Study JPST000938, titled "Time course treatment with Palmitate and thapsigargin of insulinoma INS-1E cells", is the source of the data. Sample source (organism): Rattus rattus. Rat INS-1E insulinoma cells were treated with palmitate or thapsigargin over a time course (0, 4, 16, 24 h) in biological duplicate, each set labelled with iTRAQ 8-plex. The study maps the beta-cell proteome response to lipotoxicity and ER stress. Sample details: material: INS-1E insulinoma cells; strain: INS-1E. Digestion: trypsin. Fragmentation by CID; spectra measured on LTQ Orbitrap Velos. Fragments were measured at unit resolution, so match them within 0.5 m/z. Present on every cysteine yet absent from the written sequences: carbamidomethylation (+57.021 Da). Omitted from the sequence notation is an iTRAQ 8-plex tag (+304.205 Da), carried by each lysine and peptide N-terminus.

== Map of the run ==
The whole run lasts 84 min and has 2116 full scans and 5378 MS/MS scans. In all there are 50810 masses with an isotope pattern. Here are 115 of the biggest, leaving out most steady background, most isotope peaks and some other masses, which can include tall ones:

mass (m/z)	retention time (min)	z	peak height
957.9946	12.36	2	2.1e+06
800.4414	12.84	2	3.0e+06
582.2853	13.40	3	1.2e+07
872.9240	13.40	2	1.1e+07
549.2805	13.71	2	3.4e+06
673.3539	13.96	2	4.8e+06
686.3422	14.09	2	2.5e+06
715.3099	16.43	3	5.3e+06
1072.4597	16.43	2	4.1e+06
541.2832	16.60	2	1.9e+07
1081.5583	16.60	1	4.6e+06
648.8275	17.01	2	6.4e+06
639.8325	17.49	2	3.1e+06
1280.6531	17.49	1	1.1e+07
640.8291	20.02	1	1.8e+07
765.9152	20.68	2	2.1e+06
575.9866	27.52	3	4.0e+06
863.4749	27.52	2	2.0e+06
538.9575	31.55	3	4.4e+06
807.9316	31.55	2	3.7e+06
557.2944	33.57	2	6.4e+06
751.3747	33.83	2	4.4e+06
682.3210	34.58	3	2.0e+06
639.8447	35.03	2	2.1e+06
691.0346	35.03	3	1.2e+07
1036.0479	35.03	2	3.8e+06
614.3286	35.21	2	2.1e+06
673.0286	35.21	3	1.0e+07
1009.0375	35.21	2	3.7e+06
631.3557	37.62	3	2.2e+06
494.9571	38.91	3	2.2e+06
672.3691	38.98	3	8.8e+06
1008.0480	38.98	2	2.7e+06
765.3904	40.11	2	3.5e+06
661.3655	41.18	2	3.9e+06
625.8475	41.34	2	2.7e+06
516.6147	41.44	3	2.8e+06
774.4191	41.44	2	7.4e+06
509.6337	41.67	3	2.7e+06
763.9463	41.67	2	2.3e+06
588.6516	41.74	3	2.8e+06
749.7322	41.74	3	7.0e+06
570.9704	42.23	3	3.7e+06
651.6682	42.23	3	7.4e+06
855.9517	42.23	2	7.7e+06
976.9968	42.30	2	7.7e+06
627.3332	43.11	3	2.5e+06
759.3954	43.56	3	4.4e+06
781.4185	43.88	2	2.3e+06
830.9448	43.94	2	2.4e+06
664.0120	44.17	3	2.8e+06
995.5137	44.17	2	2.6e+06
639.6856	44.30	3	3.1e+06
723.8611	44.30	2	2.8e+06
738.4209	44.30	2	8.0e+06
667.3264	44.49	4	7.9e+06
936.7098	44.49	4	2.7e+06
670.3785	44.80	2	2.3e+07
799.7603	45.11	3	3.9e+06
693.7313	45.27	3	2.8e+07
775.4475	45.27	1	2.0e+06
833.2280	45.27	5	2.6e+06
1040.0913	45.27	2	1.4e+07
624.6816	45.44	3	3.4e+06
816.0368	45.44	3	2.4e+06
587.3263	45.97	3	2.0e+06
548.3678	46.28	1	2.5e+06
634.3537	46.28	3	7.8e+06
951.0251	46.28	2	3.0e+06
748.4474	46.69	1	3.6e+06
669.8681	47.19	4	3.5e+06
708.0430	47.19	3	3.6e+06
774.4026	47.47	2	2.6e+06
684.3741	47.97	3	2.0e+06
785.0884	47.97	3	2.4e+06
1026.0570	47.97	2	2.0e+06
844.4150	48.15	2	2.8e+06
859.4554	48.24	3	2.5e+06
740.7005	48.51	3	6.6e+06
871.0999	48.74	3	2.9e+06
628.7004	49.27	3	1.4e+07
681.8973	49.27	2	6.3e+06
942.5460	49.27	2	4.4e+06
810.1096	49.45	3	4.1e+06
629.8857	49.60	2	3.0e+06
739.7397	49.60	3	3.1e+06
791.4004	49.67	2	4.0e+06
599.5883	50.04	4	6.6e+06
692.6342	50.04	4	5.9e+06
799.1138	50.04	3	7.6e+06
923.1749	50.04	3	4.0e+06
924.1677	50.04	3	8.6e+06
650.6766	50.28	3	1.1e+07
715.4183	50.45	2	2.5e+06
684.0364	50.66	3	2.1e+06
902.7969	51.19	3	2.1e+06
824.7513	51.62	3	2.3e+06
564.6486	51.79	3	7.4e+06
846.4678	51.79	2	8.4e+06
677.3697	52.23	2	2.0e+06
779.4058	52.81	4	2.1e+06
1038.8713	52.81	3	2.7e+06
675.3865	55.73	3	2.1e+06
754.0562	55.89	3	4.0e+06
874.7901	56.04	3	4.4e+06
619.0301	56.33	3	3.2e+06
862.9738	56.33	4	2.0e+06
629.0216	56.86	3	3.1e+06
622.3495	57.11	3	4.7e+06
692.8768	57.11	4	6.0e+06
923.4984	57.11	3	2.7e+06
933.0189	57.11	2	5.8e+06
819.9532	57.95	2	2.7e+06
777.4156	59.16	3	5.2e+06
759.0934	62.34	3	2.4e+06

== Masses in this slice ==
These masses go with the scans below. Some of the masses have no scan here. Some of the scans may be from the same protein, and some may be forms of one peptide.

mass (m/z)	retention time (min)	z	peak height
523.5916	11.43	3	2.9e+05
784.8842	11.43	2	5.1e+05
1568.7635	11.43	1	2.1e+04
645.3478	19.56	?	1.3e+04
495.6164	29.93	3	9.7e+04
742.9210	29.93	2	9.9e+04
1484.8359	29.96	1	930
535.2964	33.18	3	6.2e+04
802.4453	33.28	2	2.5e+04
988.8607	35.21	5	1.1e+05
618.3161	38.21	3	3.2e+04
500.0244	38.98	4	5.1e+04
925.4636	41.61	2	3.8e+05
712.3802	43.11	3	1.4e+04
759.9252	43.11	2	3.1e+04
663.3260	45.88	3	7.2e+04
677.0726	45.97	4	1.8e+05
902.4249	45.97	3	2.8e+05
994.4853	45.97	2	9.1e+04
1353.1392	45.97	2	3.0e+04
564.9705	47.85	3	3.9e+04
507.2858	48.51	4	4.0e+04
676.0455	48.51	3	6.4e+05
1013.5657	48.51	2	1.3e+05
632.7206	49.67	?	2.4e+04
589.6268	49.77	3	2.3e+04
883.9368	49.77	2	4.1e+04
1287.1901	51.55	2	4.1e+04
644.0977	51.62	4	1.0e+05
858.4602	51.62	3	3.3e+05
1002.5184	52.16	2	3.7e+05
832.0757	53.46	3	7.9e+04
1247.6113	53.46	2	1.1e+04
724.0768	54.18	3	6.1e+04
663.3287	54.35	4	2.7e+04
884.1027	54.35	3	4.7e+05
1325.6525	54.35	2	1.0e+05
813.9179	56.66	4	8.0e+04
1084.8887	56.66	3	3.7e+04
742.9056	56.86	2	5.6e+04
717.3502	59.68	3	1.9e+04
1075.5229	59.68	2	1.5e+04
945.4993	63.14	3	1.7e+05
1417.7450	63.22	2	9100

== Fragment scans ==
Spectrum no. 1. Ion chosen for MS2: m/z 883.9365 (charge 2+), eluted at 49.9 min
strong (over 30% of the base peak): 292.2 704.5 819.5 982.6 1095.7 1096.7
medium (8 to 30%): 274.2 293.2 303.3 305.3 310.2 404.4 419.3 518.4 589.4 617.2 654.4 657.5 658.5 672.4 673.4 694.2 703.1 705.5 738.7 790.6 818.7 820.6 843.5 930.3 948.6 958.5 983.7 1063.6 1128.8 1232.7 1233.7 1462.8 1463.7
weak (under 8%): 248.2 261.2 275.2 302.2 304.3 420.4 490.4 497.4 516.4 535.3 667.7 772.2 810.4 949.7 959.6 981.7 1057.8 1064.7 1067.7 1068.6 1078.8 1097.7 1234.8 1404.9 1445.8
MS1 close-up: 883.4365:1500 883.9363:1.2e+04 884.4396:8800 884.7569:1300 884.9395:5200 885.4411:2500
Candidate: NVADDYIHTAACL
Assignment confidence: 99%
Matched peaks: 274.2 (y2-H2O), 292.2 (y2), 419.3 (b1), 420.4 (b1 M+1), 490.4 (a2), 518.4 (b2), 535.3 (y5), 589.4 (b3), 654.4 (y6-H2O), 672.4 (y6), 673.4 (y6 M+1), 703.1 (b10²⁺), 704.5 (b4), 705.5 (b4 M+1), 818.7 (b12²⁺), 819.5 (b5), 820.6 (b5 M+1), 948.6 (y8), 949.7 (y8 M+1), 982.6 (b6), 983.7 (b6 M+1), 1063.6 (y9), 1064.7 (y9 M+1), 1067.7 (a7), 1078.8 (b7-NH3), 1095.7 (b7), 1096.7 (b7 M+1), 1232.7 (b8), 1233.7 (b8 M+1), 1404.9 (b10)

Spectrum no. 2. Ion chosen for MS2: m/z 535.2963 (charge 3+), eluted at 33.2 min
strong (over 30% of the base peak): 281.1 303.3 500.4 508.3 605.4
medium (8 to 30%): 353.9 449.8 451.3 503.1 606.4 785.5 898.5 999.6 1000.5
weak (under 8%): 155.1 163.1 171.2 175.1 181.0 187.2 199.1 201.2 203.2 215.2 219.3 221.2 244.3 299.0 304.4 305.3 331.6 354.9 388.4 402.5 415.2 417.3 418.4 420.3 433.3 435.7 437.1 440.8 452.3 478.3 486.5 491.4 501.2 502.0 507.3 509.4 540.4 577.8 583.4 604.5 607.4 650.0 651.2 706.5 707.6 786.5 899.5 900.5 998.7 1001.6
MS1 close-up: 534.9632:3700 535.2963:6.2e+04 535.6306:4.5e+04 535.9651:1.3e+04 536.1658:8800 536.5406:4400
Candidate: DYSDITPGK
Assignment confidence: 99%
Matched peaks: 303.3 (y3²⁺), 353.9 (y4²⁺), 420.3 (b1), 449.8 (b5²⁺), 451.3 (y1), 452.3 (y1 M+1), 500.4 (b6²⁺), 503.1 (y7-NH3²⁺), 508.3 (y2), 509.4 (y2 M+1), 583.4 (b2), 605.4 (y3), 606.4 (y3 M+1), 706.5 (y4), 707.6 (y4 M+1), 785.5 (b4), 786.5 (b4 M+1), 898.5 (b5), 899.5 (b5 M+1), 999.6 (b6), 1000.5 (b6 M+1)

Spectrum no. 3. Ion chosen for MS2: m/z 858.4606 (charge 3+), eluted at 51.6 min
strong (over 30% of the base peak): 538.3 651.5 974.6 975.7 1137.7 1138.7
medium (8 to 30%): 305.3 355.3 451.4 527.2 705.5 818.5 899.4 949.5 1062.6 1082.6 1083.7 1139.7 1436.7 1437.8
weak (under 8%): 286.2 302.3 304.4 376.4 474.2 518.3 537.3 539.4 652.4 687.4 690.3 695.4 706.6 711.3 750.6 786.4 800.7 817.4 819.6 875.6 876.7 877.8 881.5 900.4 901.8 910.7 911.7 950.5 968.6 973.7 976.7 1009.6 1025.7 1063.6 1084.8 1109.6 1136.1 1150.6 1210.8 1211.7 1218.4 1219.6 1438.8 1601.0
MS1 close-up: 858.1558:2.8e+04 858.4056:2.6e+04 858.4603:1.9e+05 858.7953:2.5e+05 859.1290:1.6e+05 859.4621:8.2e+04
Candidate: AESLIGVYPEQGDCVISK
Assignment confidence: 99%
Matched peaks: 376.4 (b1), 451.4 (y1), 538.3 (y2), 539.4 (y2 M+1), 651.5 (y3), 652.4 (y3 M+1), 687.4 (b4-H2O), 705.5 (b4), 706.6 (b4 M+1), 750.6 (y4), 818.5 (b5), 819.6 (b5 M+1), 875.6 (b6), 910.7 (y5), 911.7 (y5 M+1), 974.6 (b7), 975.7 (b7 M+1), 1009.6 (b16-H2O²⁺), 1025.7 (y6), 1082.6 (y7), 1083.7 (y7 M+1), 1137.7 (b8), 1138.7 (b8 M+1), 1210.8 (y8), 1436.7 (y10), 1437.8 (y10 M+1)

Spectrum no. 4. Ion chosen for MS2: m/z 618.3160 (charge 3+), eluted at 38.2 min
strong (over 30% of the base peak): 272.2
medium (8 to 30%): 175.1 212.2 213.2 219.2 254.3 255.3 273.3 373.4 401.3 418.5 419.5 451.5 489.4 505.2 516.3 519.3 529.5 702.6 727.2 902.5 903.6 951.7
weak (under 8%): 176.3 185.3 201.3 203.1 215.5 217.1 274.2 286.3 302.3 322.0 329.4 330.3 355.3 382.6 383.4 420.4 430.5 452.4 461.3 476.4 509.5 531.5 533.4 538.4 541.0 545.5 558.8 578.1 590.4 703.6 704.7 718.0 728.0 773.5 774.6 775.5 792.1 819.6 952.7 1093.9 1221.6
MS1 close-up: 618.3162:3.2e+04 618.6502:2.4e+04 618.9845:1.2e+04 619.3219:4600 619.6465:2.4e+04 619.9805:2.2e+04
Candidate: RLFDDEASVDEPR
Assignment confidence: 99%
Matched peaks: 175.1 (y1), 201.3 (y3²⁺), 254.3 (y2-H2O), 255.3 (y2-NH3), 272.2 (y2), 401.3 (y3), 461.3 (b1), 476.4 (b5²⁺), 509.5 (y9²⁺), 516.3 (y4), 541.0 (b6²⁺), 702.6 (y6), 727.2 (b10²⁺), 773.5 (y7), 774.6 (y7 M+1), 819.6 (b4-NH3), 902.5 (y8), 903.6 (y8 M+1), 951.7 (b5), 952.7 (b5 M+1)

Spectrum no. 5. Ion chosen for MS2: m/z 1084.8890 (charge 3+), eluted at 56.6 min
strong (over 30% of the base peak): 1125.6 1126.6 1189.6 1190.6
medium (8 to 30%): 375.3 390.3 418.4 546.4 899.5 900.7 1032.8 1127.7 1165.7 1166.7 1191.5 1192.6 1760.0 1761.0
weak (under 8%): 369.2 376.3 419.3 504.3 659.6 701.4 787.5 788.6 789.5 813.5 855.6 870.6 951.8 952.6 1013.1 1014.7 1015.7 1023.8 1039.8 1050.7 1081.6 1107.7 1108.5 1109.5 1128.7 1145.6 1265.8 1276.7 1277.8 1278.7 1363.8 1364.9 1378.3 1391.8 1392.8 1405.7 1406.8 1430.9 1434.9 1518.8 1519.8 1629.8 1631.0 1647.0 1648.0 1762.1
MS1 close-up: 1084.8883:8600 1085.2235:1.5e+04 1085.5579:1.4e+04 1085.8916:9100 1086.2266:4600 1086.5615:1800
Candidate: LQLEYVDVVFANRPDPNTPM(+15.99)EETVR
Assignment confidence: 99%
Matched peaks: 375.3 (y3), 390.3 (a1), 418.4 (b1), 419.3 (b1 M+1), 504.3 (y4), 546.4 (b2), 701.4 (y12²⁺), 788.6 (b4), 1032.8 (b15²⁺), 1050.7 (b6), 1165.7 (b7), 1166.7 (b7 M+1), 1189.6 (y10), 1190.6 (y10 M+1), 1363.8 (b9)

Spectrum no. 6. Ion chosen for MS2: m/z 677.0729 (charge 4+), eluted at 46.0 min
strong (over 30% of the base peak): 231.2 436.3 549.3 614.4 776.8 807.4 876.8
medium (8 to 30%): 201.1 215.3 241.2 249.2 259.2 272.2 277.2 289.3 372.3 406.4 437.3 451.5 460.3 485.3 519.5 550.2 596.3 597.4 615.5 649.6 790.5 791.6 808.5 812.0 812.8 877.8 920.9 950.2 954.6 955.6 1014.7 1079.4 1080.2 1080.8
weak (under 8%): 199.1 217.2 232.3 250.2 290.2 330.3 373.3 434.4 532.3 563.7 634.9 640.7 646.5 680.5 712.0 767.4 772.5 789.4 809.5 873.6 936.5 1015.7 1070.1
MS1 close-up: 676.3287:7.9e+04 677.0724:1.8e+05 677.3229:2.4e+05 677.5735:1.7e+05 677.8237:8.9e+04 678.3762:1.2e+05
Candidate: EM(+15.99)DTARTPLSEAEFEEIM(+15.99)NR
Assignment confidence: 99%
Matched peaks: 272.2 (y2-NH3), 289.3 (y2), 406.4 (a1), 434.4 (b1), 436.3 (y3), 437.3 (y3 M+1), 532.3 (y4-NH3), 549.3 (y4), 550.2 (y4 M+1), 712.0 (b10²⁺), 767.4 (b11-H2O²⁺), 776.8 (b11²⁺), 789.4 (y6-H2O), 790.5 (y6-NH3), 807.4 (y6), 808.5 (y6 M+1), 812.0 (b12²⁺), 876.8 (b13²⁺), 936.5 (y7-H2O), 950.2 (b14²⁺), 954.6 (y7), 955.6 (y7 M+1), 1014.7 (b15²⁺), 1070.1 (b16-H2O²⁺), 1079.4 (b16²⁺)

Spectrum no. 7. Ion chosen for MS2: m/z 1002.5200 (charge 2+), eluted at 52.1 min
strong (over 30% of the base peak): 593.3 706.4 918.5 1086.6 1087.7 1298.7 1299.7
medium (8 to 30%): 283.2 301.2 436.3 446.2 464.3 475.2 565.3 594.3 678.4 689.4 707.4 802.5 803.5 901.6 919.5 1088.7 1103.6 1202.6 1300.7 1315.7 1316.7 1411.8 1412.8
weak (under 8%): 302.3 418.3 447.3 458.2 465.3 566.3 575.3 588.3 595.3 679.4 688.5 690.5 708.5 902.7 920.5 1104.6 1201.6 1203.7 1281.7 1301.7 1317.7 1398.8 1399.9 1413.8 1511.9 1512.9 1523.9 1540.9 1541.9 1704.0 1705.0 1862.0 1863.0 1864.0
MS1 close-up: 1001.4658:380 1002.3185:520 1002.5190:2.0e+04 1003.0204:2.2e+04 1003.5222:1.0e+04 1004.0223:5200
Candidate: GERGDVGIRGDPGDSGR
Assignment confidence: 30%
Alternative assignments: something unlisted (70%)
Matched peaks: 301.2 (y3-H2O), 588.3 (y6), 593.3 (y12²⁺), 802.5 (b5-NH3), 803.5 (b5-NH3 M+1), 901.6 (b6-NH3), 902.7 (b6-NH3 M+1), 918.5 (b6), 919.5 (b6 M+1), 1086.6 (y11), 1087.7 (y11 M+1), 1398.8 (b11-H2O)

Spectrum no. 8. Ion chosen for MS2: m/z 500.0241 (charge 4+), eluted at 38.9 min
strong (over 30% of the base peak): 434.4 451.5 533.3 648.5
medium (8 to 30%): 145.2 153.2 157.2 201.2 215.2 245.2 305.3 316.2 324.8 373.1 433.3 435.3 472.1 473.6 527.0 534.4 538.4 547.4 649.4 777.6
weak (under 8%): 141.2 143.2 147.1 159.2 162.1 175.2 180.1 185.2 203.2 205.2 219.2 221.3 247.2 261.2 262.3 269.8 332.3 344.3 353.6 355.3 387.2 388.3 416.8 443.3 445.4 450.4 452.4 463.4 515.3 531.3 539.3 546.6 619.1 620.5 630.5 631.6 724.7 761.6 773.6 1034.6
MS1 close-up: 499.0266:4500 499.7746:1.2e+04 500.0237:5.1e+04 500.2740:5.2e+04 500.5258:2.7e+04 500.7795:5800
Candidate: EVDEQM(+15.99)LAIQS(-18.01)K
Assignment confidence: 30%
Alternative assignments: something unlisted (70%)
Matched peaks: 324.8 (y3²⁺ or b3²⁺), 433.3 (y1-H2O), 434.4 (b1), 435.3 (b1 M+1), 451.5 (y1), 452.4 (y1 M+1), 473.6 (y6²⁺), 527.0 (b6²⁺), 533.3 (b2), 534.4 (b2 M+1), 619.1 (b8²⁺), 620.5 (a3), 648.5 (y3 or b3), 761.6 (y4), 777.6 (b4), 1034.6 (b6-H2O)

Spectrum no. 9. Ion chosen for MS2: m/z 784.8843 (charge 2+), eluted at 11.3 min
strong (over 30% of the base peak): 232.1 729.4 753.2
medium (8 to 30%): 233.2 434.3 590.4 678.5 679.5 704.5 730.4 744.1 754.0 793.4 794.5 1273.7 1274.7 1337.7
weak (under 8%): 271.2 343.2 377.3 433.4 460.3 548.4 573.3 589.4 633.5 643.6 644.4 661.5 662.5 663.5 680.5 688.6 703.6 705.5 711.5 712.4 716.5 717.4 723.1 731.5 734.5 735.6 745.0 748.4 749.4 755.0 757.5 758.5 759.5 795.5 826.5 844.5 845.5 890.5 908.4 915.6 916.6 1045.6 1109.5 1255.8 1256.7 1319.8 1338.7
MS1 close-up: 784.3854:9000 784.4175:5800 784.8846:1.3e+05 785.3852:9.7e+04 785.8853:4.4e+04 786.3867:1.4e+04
Candidate: ERAN(+0.98)GM(+15.99)ELDGR
Assignment confidence: 98%
Matched peaks: 232.1 (y2), 434.3 (b1), 460.3 (y4), 573.3 (b2-NH3), 589.4 (y5), 590.4 (b2), 633.5 (a3), 644.4 (b3-NH3), 661.5 (b3), 662.5 (b3 M+1), 748.4 (a4), 758.5 (b4-H2O), 759.5 (b4-NH3), 793.4 (y7), 794.5 (y7 M+1), 908.4 (y8), 1109.5 (b7), 1319.8 (b9-H2O), 1337.7 (b9), 1338.7 (b9 M+1)

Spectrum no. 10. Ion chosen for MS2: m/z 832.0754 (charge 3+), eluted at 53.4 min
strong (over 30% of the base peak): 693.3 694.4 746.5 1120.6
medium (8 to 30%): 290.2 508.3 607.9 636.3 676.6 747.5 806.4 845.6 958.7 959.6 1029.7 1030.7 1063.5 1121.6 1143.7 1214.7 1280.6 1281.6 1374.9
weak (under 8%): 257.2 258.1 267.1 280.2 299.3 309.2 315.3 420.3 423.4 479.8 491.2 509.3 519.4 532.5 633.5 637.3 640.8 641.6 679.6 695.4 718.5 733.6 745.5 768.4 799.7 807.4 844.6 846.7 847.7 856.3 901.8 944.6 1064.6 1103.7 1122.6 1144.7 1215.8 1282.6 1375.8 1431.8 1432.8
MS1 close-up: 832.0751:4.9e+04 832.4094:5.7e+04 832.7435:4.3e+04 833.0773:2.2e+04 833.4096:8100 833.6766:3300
Candidate: DVGGIVLANACGPCIGQW(+31.99)DR
Assignment confidence: 85%
Alternative assignments: something unlisted (15%)
Matched peaks: 290.2 (y2), 420.3 (b1), 491.2 (y3-NH3), 508.3 (y3), 509.3 (y3 M+1), 519.4 (b2), 532.5 (y8²⁺), 607.9 (b10²⁺), 633.5 (b4), 636.3 (y4), 637.3 (y4 M+1), 640.8 (y10²⁺), 676.6 (y11²⁺), 693.3 (y5), 694.4 (y5 M+1), 718.5 (a5), 733.6 (y12²⁺), 746.5 (b5), 747.5 (b5 M+1), 806.4 (y6), 807.4 (y6 M+1), 845.6 (b6), 846.7 (b6 M+1), 958.7 (b7), 959.6 (b7 M+1), 1029.7 (b8), 1030.7 (b8 M+1), 1063.5 (y8), 1064.6 (y8 M+1), 1120.6 (y9), 1121.6 (y9 M+1), 1143.7 (b9), 1144.7 (b9 M+1), 1214.7 (b10), 1215.8 (b10 M+1), 1280.6 (y10), 1281.6 (y10 M+1), 1374.9 (b11), 1375.8 (b11 M+1), 1431.8 (b12), 1432.8 (b12 M+1)

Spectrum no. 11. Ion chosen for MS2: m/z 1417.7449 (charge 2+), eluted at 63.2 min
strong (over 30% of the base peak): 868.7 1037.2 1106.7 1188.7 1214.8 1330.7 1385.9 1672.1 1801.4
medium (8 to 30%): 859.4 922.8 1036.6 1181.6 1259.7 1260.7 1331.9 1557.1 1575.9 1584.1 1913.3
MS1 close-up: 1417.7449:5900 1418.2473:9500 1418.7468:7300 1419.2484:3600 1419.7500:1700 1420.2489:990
Candidate: ATM(+15.99)NLALAGDILAAGQDAQCQLLR
Assignment confidence: 90%
Matched peaks: 922.8 (b6), 1106.7 (b8), 1188.7 (y10), 1259.7 (y11), 1260.7 (b10-H2O), 1330.7 (y12), 1331.9 (y12 M+1), 1557.1 (y14), 1575.9 (b13), 1672.1 (y15), 1913.3 (y18)

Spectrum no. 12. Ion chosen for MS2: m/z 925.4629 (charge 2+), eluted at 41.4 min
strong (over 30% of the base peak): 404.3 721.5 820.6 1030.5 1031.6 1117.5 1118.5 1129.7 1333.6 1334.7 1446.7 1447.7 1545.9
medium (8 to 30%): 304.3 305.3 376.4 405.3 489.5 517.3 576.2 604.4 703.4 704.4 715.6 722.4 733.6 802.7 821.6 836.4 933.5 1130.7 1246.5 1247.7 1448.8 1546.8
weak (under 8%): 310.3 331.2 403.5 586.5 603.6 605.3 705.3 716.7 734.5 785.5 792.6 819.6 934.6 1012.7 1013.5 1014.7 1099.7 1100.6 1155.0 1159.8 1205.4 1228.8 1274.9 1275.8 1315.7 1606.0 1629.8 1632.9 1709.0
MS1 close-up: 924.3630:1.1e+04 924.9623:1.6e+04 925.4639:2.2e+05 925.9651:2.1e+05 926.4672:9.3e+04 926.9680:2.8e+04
Candidate: unidentified

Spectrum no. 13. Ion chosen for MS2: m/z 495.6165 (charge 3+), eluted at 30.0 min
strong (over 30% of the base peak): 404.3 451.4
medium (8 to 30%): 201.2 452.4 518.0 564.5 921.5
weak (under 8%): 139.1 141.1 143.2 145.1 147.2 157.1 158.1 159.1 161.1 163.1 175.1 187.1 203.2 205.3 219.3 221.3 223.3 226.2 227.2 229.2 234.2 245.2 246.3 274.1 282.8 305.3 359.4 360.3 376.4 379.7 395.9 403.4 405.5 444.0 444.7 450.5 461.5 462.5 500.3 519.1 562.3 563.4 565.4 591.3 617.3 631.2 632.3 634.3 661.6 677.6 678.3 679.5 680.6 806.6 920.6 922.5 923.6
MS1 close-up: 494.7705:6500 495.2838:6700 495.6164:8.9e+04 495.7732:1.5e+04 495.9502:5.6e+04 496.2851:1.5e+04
Candidate: VSADEDLK
Assignment confidence: 98%
Matched peaks: 282.8 (y2²⁺), 404.3 (b1), 405.5 (b1 M+1), 451.4 (y1), 452.4 (y1 M+1), 461.5 (b6²⁺), 518.0 (b7²⁺), 562.3 (b3), 563.4 (b3 M+1), 564.5 (y2), 565.4 (y2 M+1), 661.6 (y3-H2O), 677.6 (b4), 679.5 (y3), 680.6 (y3 M+1), 921.5 (b6), 922.5 (b6 M+1)

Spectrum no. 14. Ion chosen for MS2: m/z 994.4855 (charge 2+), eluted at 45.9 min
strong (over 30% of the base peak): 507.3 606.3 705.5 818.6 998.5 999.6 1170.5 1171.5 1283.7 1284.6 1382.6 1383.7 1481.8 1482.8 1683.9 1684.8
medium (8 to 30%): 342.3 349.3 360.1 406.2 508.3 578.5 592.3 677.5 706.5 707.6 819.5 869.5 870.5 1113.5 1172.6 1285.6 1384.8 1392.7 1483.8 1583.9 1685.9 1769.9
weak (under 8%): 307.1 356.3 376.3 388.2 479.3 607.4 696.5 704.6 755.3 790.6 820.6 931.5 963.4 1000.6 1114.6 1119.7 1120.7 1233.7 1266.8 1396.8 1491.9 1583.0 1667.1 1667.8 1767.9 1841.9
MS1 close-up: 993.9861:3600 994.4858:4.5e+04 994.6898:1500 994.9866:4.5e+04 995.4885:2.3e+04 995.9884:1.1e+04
Candidate: W(+15.99)VVIGDENYGEGSSR
Assignment confidence: 90%
Matched peaks: 349.3 (y3), 388.2 (y4-H2O), 406.2 (y4), 479.3 (a1), 507.3 (b1), 508.3 (b1 M+1), 578.5 (a2), 592.3 (y6), 606.3 (b2), 607.4 (b2 M+1), 677.5 (a3), 705.5 (b3), 706.5 (b3 M+1), 755.3 (y7), 790.6 (a4), 818.6 (b4), 819.5 (b4 M+1), 869.5 (y8), 870.5 (y8 M+1), 998.5 (y9), 1113.5 (y10), 1114.6 (y10 M+1), 1119.7 (b7), 1120.7 (b7 M+1), 1170.5 (y11), 1171.5 (y11 M+1), 1233.7 (b8), 1283.7 (y12), 1284.6 (y12 M+1), 1382.6 (y13), 1383.7 (y13 M+1), 1396.8 (b9), 1481.8 (y14), 1482.8 (y14 M+1), 1583.0 (b11), 1583.9 (b11 M+1)

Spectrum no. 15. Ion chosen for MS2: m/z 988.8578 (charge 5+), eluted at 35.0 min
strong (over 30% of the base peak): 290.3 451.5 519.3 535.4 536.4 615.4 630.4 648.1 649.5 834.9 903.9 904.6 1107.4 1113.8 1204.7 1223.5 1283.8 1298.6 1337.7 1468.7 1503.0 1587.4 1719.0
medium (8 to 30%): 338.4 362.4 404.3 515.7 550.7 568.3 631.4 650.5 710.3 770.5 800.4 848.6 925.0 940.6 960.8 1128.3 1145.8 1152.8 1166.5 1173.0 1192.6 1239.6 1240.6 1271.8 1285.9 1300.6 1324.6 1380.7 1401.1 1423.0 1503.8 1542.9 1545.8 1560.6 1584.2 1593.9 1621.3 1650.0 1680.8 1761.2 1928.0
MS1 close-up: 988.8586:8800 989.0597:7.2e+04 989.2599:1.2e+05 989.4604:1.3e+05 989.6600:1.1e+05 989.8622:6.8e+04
Candidate: VDFRPSFPRPCVEDDYSSWDLTDLQGDHCIMGQQRSYR picked at isotope +3
Assignment confidence: 50%
Alternative assignments: VDFRPSFPRPCVEDDYSSWDLTDLQ(+0.98)GDHCIMGQQRSYR picked at isotope +2 (20%); VDFRPSFPRPCVEDDYSSWDLTDLQGDHCIMGQQ(+0.98)RSYR picked at isotope +2 (10%); VDFRPSFPRPCVEDDYSSWDLTDLQGDHCIMGQ(+0.98)QRSYR picked at isotope +2 (5%)
The 1 Da shift has two readings: isotope or deamidation.
Matched peaks (best match): 404.3 (b1), 519.3 (b2), 925.0 (y15²⁺), 1145.8 (y28³⁺), 1283.8 (y21²⁺), 1298.6 (y10), 1380.7 (b20²⁺)

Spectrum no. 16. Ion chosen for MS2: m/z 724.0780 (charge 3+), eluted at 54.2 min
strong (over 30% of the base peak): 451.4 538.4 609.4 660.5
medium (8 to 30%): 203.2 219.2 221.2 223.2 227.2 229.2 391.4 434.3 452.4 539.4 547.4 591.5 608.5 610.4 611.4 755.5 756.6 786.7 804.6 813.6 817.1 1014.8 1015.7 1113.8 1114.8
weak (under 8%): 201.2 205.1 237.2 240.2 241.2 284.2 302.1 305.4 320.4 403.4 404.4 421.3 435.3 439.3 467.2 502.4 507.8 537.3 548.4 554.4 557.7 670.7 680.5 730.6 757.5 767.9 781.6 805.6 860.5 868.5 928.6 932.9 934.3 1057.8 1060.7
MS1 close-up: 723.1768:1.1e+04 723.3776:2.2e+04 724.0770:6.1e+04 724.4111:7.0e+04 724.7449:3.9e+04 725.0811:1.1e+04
Candidate: ELLGSPLVEN(+0.98)GFASK
Assignment confidence: 98%
Matched peaks: 305.4 (y3²⁺), 434.3 (b1), 435.3 (b1 M+1), 451.4 (y1), 452.4 (y1 M+1), 538.4 (y2), 539.4 (y2 M+1), 547.4 (b2), 548.4 (b2 M+1), 591.5 (y3-H2O), 609.4 (y3), 610.4 (y3 M+1), 660.5 (b3), 756.6 (y4), 757.5 (y4 M+1), 781.6 (b12²⁺), 804.6 (b5), 805.6 (b5 M+1), 813.6 (y5), 817.1 (b13²⁺), 928.6 (y6), 1014.8 (b7), 1015.7 (b7 M+1), 1057.8 (y7), 1113.8 (b8), 1114.8 (b8 M+1)

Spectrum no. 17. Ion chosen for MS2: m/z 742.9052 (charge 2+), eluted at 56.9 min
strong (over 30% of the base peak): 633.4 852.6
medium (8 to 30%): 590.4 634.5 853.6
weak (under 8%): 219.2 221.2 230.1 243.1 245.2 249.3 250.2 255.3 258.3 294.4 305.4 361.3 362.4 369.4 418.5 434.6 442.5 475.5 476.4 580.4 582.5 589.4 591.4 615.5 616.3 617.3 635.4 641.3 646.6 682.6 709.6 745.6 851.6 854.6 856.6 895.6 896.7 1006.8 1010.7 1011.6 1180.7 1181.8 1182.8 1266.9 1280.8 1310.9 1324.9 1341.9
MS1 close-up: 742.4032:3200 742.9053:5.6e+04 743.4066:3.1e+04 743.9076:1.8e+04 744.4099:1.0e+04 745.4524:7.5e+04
Candidate: GLDFDPLTFR
Assignment confidence: 99%
Matched peaks: 305.4 (y2-NH3), 362.4 (b1), 475.5 (b2), 590.4 (b3), 591.4 (b3 M+1), 615.5 (y5-H2O), 616.3 (y5-H2O M+1), 633.4 (y5), 634.5 (y5 M+1), 852.6 (b5), 853.6 (b5 M+1), 895.6 (y7), 1310.9 (b9)

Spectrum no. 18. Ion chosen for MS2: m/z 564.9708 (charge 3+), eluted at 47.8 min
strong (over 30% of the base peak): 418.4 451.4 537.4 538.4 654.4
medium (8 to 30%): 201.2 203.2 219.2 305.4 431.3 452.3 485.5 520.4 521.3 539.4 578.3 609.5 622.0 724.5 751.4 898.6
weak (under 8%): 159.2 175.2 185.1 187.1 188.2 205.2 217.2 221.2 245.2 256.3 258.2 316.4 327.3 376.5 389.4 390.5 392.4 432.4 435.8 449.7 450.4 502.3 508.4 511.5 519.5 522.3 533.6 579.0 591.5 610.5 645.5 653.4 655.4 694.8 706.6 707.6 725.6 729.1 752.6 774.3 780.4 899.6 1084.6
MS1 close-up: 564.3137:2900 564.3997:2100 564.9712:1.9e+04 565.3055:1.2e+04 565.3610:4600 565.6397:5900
Candidate: SFDPFADASK
Assignment confidence: 99%
Matched peaks: 305.4 (y3²⁺), 392.4 (b1), 451.4 (y1), 452.3 (y1 M+1), 485.5 (b6²⁺), 520.4 (y7²⁺ or y2-H2O), 521.3 (b2-H2O or y2-NH3), 538.4 (y2), 591.5 (y3-H2O), 609.5 (y3), 610.5 (y3 M+1), 622.0 (b9²⁺), 654.4 (b3), 655.4 (b3 M+1), 724.5 (y4), 725.6 (y4 M+1), 751.4 (b4), 752.6 (b4 M+1), 898.6 (b5), 899.6 (b5 M+1), 1084.6 (b7)

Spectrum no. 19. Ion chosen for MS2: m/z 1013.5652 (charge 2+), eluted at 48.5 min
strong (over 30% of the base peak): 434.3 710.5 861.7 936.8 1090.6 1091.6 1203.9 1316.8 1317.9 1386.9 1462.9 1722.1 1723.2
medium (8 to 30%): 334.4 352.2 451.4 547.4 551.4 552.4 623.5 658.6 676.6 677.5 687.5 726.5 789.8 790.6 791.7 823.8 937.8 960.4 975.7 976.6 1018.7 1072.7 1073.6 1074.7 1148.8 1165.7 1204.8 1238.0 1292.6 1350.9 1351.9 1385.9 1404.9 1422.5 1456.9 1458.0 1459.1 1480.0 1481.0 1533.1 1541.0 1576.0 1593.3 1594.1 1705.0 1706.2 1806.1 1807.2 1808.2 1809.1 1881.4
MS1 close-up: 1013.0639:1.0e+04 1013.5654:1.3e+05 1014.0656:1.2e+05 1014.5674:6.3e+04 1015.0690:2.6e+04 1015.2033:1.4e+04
Candidate: ELENANDLLSATK
Assignment confidence: 99%
Matched peaks: 434.3 (b1), 451.4 (y1), 547.4 (b2), 552.4 (y2), 623.5 (y3), 658.6 (b3-H2O), 676.6 (b3), 677.5 (b3 M+1), 710.5 (y4), 790.6 (b4), 823.8 (y5), 861.7 (b5), 936.8 (y6), 937.8 (y6 M+1), 975.7 (b6), 976.6 (b6 M+1), 1072.7 (b7-H2O), 1073.6 (b7-NH3), 1074.7 (b7-NH3 M+1), 1090.6 (b7), 1091.6 (b7 M+1), 1148.8 (y8-NH3), 1165.7 (y8), 1203.9 (b8), 1204.8 (b8 M+1), 1316.8 (b9), 1317.9 (b9 M+1), 1350.9 (y10), 1351.9 (y10 M+1), 1385.9 (b10-H2O), 1386.9 (b10-NH3), 1456.9 (b11-H2O), 1458.0 (b11-H2O M+1), 1462.9 (y11-NH3), 1480.0 (y11), 1481.0 (y11 M+1), 1576.0 (b12)

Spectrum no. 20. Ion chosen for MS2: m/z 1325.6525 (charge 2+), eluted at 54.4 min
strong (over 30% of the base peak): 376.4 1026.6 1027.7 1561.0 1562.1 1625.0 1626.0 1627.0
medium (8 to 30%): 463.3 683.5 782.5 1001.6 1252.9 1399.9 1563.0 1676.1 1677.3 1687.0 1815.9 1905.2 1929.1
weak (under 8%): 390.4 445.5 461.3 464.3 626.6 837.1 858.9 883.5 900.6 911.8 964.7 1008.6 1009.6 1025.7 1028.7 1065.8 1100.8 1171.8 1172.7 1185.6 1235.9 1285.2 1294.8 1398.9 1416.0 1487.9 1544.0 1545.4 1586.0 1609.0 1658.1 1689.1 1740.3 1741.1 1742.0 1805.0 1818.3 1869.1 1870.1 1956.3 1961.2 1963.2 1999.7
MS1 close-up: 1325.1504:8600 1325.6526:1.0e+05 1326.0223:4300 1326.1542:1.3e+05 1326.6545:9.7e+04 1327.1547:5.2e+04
Candidate: ASYGVEDPEYAVTQLAQTTM(+15.99)R
Assignment confidence: 99%
Matched peaks: 376.4 (b1), 445.5 (b2-H2O), 463.3 (b2), 464.3 (b2 M+1), 626.6 (b3), 683.5 (b4), 782.5 (b5), 883.5 (a6), 911.8 (b6), 964.7 (y8), 1008.6 (b7-H2O), 1009.6 (b7-H2O M+1), 1026.6 (b7), 1027.7 (b7 M+1), 1065.8 (y9), 1235.9 (y11), 1252.9 (b9), 1398.9 (y12), 1416.0 (b10), 1586.0 (b12), 1625.0 (y14), 1626.0 (y14 M+1), 1687.0 (b13), 1869.1 (y16), 1870.1 (y16 M+1)

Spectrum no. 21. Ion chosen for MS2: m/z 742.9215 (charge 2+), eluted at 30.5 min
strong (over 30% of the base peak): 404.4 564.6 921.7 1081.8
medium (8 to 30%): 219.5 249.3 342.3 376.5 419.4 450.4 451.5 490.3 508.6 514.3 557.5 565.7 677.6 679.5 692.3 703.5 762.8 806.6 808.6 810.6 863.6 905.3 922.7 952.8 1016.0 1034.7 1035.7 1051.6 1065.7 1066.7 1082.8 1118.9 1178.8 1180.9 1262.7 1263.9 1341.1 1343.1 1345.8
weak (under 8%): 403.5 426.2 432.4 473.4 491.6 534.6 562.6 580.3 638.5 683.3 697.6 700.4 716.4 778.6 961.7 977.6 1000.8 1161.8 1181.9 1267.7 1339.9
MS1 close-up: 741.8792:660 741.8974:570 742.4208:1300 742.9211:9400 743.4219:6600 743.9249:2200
The same neutral mass as scan 13, at another charge and at about the same time. Shared peaks include scan 13's b1, b3, b4, b6, y1, y2 and y3.
Candidate: VSADEDLK
Assignment confidence: 99%
Matched peaks: 376.5 (a1), 404.4 (b1), 451.5 (y1), 473.4 (b2-H2O), 534.6 (a3), 562.6 (b3), 564.6 (y2), 565.7 (y2 M+1), 677.6 (b4), 679.5 (y3), 778.6 (a5), 806.6 (b5), 808.6 (y4), 921.7 (b6), 922.7 (b6 M+1), 977.6 (y6-NH3), 1034.7 (b7), 1081.8 (y7), 1082.8 (y7 M+1)

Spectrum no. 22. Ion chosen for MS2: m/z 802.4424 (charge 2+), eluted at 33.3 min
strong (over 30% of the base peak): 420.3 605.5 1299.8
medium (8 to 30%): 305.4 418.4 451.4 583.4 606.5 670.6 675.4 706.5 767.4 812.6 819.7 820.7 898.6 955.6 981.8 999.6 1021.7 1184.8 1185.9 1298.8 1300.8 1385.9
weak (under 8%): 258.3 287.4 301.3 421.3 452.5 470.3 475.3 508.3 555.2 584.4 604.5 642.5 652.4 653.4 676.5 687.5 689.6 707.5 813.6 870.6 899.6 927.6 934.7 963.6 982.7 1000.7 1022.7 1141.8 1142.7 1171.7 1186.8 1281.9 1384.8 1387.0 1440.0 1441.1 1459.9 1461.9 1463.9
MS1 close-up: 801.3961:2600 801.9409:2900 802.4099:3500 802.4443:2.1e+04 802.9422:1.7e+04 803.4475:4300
The same neutral mass as scan 2, in a different charge state and at about the same time. Recurring here: scan 2's b1, b2, b5, b6, y1, y2, y3 and y4.
Candidate: DYSDITPGK
Assignment confidence: 99%
Matched peaks: 420.3 (b1), 421.3 (b1 M+1), 451.4 (y1), 452.5 (y1 M+1), 508.3 (y2), 583.4 (b2), 584.4 (b2 M+1), 605.5 (y3), 606.5 (y3 M+1), 642.5 (a3), 652.4 (b3-H2O), 670.6 (b3), 689.6 (y4-NH3), 706.5 (y4), 707.5 (y4 M+1), 767.4 (b4-H2O), 819.7 (y5), 820.7 (y5 M+1), 870.6 (a5), 898.6 (b5), 899.6 (b5 M+1), 934.7 (y6), 999.6 (b6), 1000.7 (b6 M+1), 1021.7 (y7), 1022.7 (y7 M+1), 1184.8 (y8), 1185.9 (y8 M+1)

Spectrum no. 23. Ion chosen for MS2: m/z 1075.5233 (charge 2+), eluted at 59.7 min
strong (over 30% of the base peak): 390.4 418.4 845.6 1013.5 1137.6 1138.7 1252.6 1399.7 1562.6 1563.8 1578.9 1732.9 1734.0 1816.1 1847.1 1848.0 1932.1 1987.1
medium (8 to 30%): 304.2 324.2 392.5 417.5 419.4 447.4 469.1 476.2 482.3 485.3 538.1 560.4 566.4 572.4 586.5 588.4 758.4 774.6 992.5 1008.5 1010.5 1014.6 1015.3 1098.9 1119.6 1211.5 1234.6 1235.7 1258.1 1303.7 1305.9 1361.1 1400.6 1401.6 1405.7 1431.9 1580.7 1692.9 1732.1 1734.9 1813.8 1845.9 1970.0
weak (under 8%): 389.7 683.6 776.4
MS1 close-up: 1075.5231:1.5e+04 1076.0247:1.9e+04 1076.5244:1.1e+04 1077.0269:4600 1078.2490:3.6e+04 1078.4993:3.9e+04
Candidate: LGIYFDEYSGESFYR
Assignment confidence: 99%
Matched peaks: 390.4 (a1), 418.4 (b1), 419.4 (b1 M+1), 447.4 (a2), 485.3 (y3), 560.4 (a3 or y9-H2O²⁺), 572.4 (y4), 588.4 (b3), 683.6 (y5-H2O), 758.4 (y6), 845.6 (y7), 1008.5 (y8), 1013.5 (b6), 1014.6 (b6 M+1), 1119.6 (y9-H2O), 1137.6 (y9), 1138.7 (y9 M+1), 1234.6 (y10-H2O), 1235.7 (y10-H2O M+1), 1252.6 (y10), 1305.9 (b8), 1399.7 (y11), 1400.6 (y11 M+1), 1562.6 (y12), 1563.8 (y12 M+1), 1578.9 (b11), 1732.9 (y14), 1734.0 (y14 M+1)

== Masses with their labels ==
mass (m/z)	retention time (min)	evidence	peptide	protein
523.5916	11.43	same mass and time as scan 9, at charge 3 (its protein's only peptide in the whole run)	ERAN(+0.98)GM(+15.99)ELDGR	Tra2b (rests on one peptide)
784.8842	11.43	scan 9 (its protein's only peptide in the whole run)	ERAN(+0.98)GM(+15.99)ELDGR	Tra2b (rests on one peptide)
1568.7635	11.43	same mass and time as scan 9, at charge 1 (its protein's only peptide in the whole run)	ERAN(+0.98)GM(+15.99)ELDGR	Tra2b (rests on one peptide)
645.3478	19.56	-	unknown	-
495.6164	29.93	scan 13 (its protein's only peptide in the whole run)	VSADEDLK	Snx6 (rests on one peptide)
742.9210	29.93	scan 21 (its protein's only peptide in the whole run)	VSADEDLK	Snx6 (rests on one peptide)
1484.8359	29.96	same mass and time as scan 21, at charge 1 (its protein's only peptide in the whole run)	VSADEDLK	Snx6 (rests on one peptide)
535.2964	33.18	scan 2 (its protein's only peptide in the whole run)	DYSDITPGK	Gtf2e2 (rests on one peptide)
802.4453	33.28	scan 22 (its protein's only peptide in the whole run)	DYSDITPGK	Gtf2e2 (rests on one peptide)
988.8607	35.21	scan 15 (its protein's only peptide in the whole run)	VDFRPSFPRPCVEDDYSSWDLTDLQGDHCIMGQQRSYR picked at isotope +3 (uncertain)	Sorcs2 (rests on one peptide)
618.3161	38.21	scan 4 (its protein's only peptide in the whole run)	RLFDDEASVDEPR	Patj (rests on one peptide)
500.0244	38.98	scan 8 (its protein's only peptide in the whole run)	EVDEQM(+15.99)LAIQS(-18.01)K (only a guess)	Tubb3, if the peptide is right (rests on one peptide)
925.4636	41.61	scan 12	unknown	-
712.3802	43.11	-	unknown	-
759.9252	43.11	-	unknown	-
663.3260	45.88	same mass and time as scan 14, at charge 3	W(+15.99)VVIGDENYGEGSSR	Aco2
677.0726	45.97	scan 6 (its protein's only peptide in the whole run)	EM(+15.99)DTARTPLSEAEFEEIM(+15.99)NR	Cpsf6 (rests on one peptide)
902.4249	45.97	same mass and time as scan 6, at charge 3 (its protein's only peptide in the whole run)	EM(+15.99)DTARTPLSEAEFEEIM(+15.99)NR	Cpsf6 (rests on one peptide)
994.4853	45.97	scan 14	W(+15.99)VVIGDENYGEGSSR	Aco2
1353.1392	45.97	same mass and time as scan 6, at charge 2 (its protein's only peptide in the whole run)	EM(+15.99)DTARTPLSEAEFEEIM(+15.99)NR	Cpsf6 (rests on one peptide)
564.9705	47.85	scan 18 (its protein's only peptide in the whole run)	SFDPFADASK	Eif1 (rests on one peptide)
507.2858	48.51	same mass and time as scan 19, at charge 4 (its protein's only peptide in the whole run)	ELENANDLLSATK	Tpr (rests on one peptide)
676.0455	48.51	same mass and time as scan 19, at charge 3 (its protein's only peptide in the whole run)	ELENANDLLSATK	Tpr (rests on one peptide)
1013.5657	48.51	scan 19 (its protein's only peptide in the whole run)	ELENANDLLSATK	Tpr (rests on one peptide)
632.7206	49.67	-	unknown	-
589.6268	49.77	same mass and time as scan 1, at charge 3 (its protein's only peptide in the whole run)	NVADDYIHTAACL	Snx5 (rests on one peptide)
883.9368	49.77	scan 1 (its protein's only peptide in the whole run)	NVADDYIHTAACL	Snx5 (rests on one peptide)
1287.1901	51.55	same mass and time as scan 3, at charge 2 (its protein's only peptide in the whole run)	AESLIGVYPEQGDCVISK	Smc1a (rests on one peptide)
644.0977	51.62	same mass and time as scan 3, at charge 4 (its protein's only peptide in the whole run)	AESLIGVYPEQGDCVISK	Smc1a (rests on one peptide)
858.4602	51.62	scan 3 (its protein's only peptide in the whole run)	AESLIGVYPEQGDCVISK	Smc1a (rests on one peptide)
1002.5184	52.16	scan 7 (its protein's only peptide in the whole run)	GERGDVGIRGDPGDSGR (only a guess)	Col6a3, if the peptide is right (rests on one peptide)
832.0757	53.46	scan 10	DVGGIVLANACGPCIGQW(+31.99)DR	Aco2
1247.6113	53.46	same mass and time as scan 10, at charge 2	DVGGIVLANACGPCIGQW(+31.99)DR	Aco2
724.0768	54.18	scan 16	ELLGSPLVEN(+0.98)GFASK	Ranbp2
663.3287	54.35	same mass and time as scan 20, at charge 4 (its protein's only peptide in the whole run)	ASYGVEDPEYAVTQLAQTTM(+15.99)R	Stoml2 (rests on one peptide)
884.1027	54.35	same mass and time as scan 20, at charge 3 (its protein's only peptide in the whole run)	ASYGVEDPEYAVTQLAQTTM(+15.99)R	Stoml2 (rests on one peptide)
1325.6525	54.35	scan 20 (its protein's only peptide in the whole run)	ASYGVEDPEYAVTQLAQTTM(+15.99)R	Stoml2 (rests on one peptide)
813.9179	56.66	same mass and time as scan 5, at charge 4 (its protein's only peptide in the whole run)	LQLEYVDVVFANRPDPNTPM(+15.99)EETVR	Kcnab2 (rests on one peptide)
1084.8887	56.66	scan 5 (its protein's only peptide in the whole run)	LQLEYVDVVFANRPDPNTPM(+15.99)EETVR	Kcnab2 (rests on one peptide)
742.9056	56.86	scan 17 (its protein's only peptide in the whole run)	GLDFDPLTFR	Arhgap33 (rests on one peptide)
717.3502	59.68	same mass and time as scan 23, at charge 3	LGIYFDEYSGESFYR	Rars2
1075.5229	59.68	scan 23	LGIYFDEYSGESFYR	Rars2
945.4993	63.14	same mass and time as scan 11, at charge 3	ATM(+15.99)NLALAGDILAAGQDAQCQLLR	Preb
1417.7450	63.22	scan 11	ATM(+15.99)NLALAGDILAAGQDAQCQLLR	Preb

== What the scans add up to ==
- Scans 10 and 14: 2 peptides of Aconitate hydratase, mitochondrial (Aco2, Q9ER34, Rattus norvegicus). These scans cover residues 438-457 and 657-671 of its 780 residues.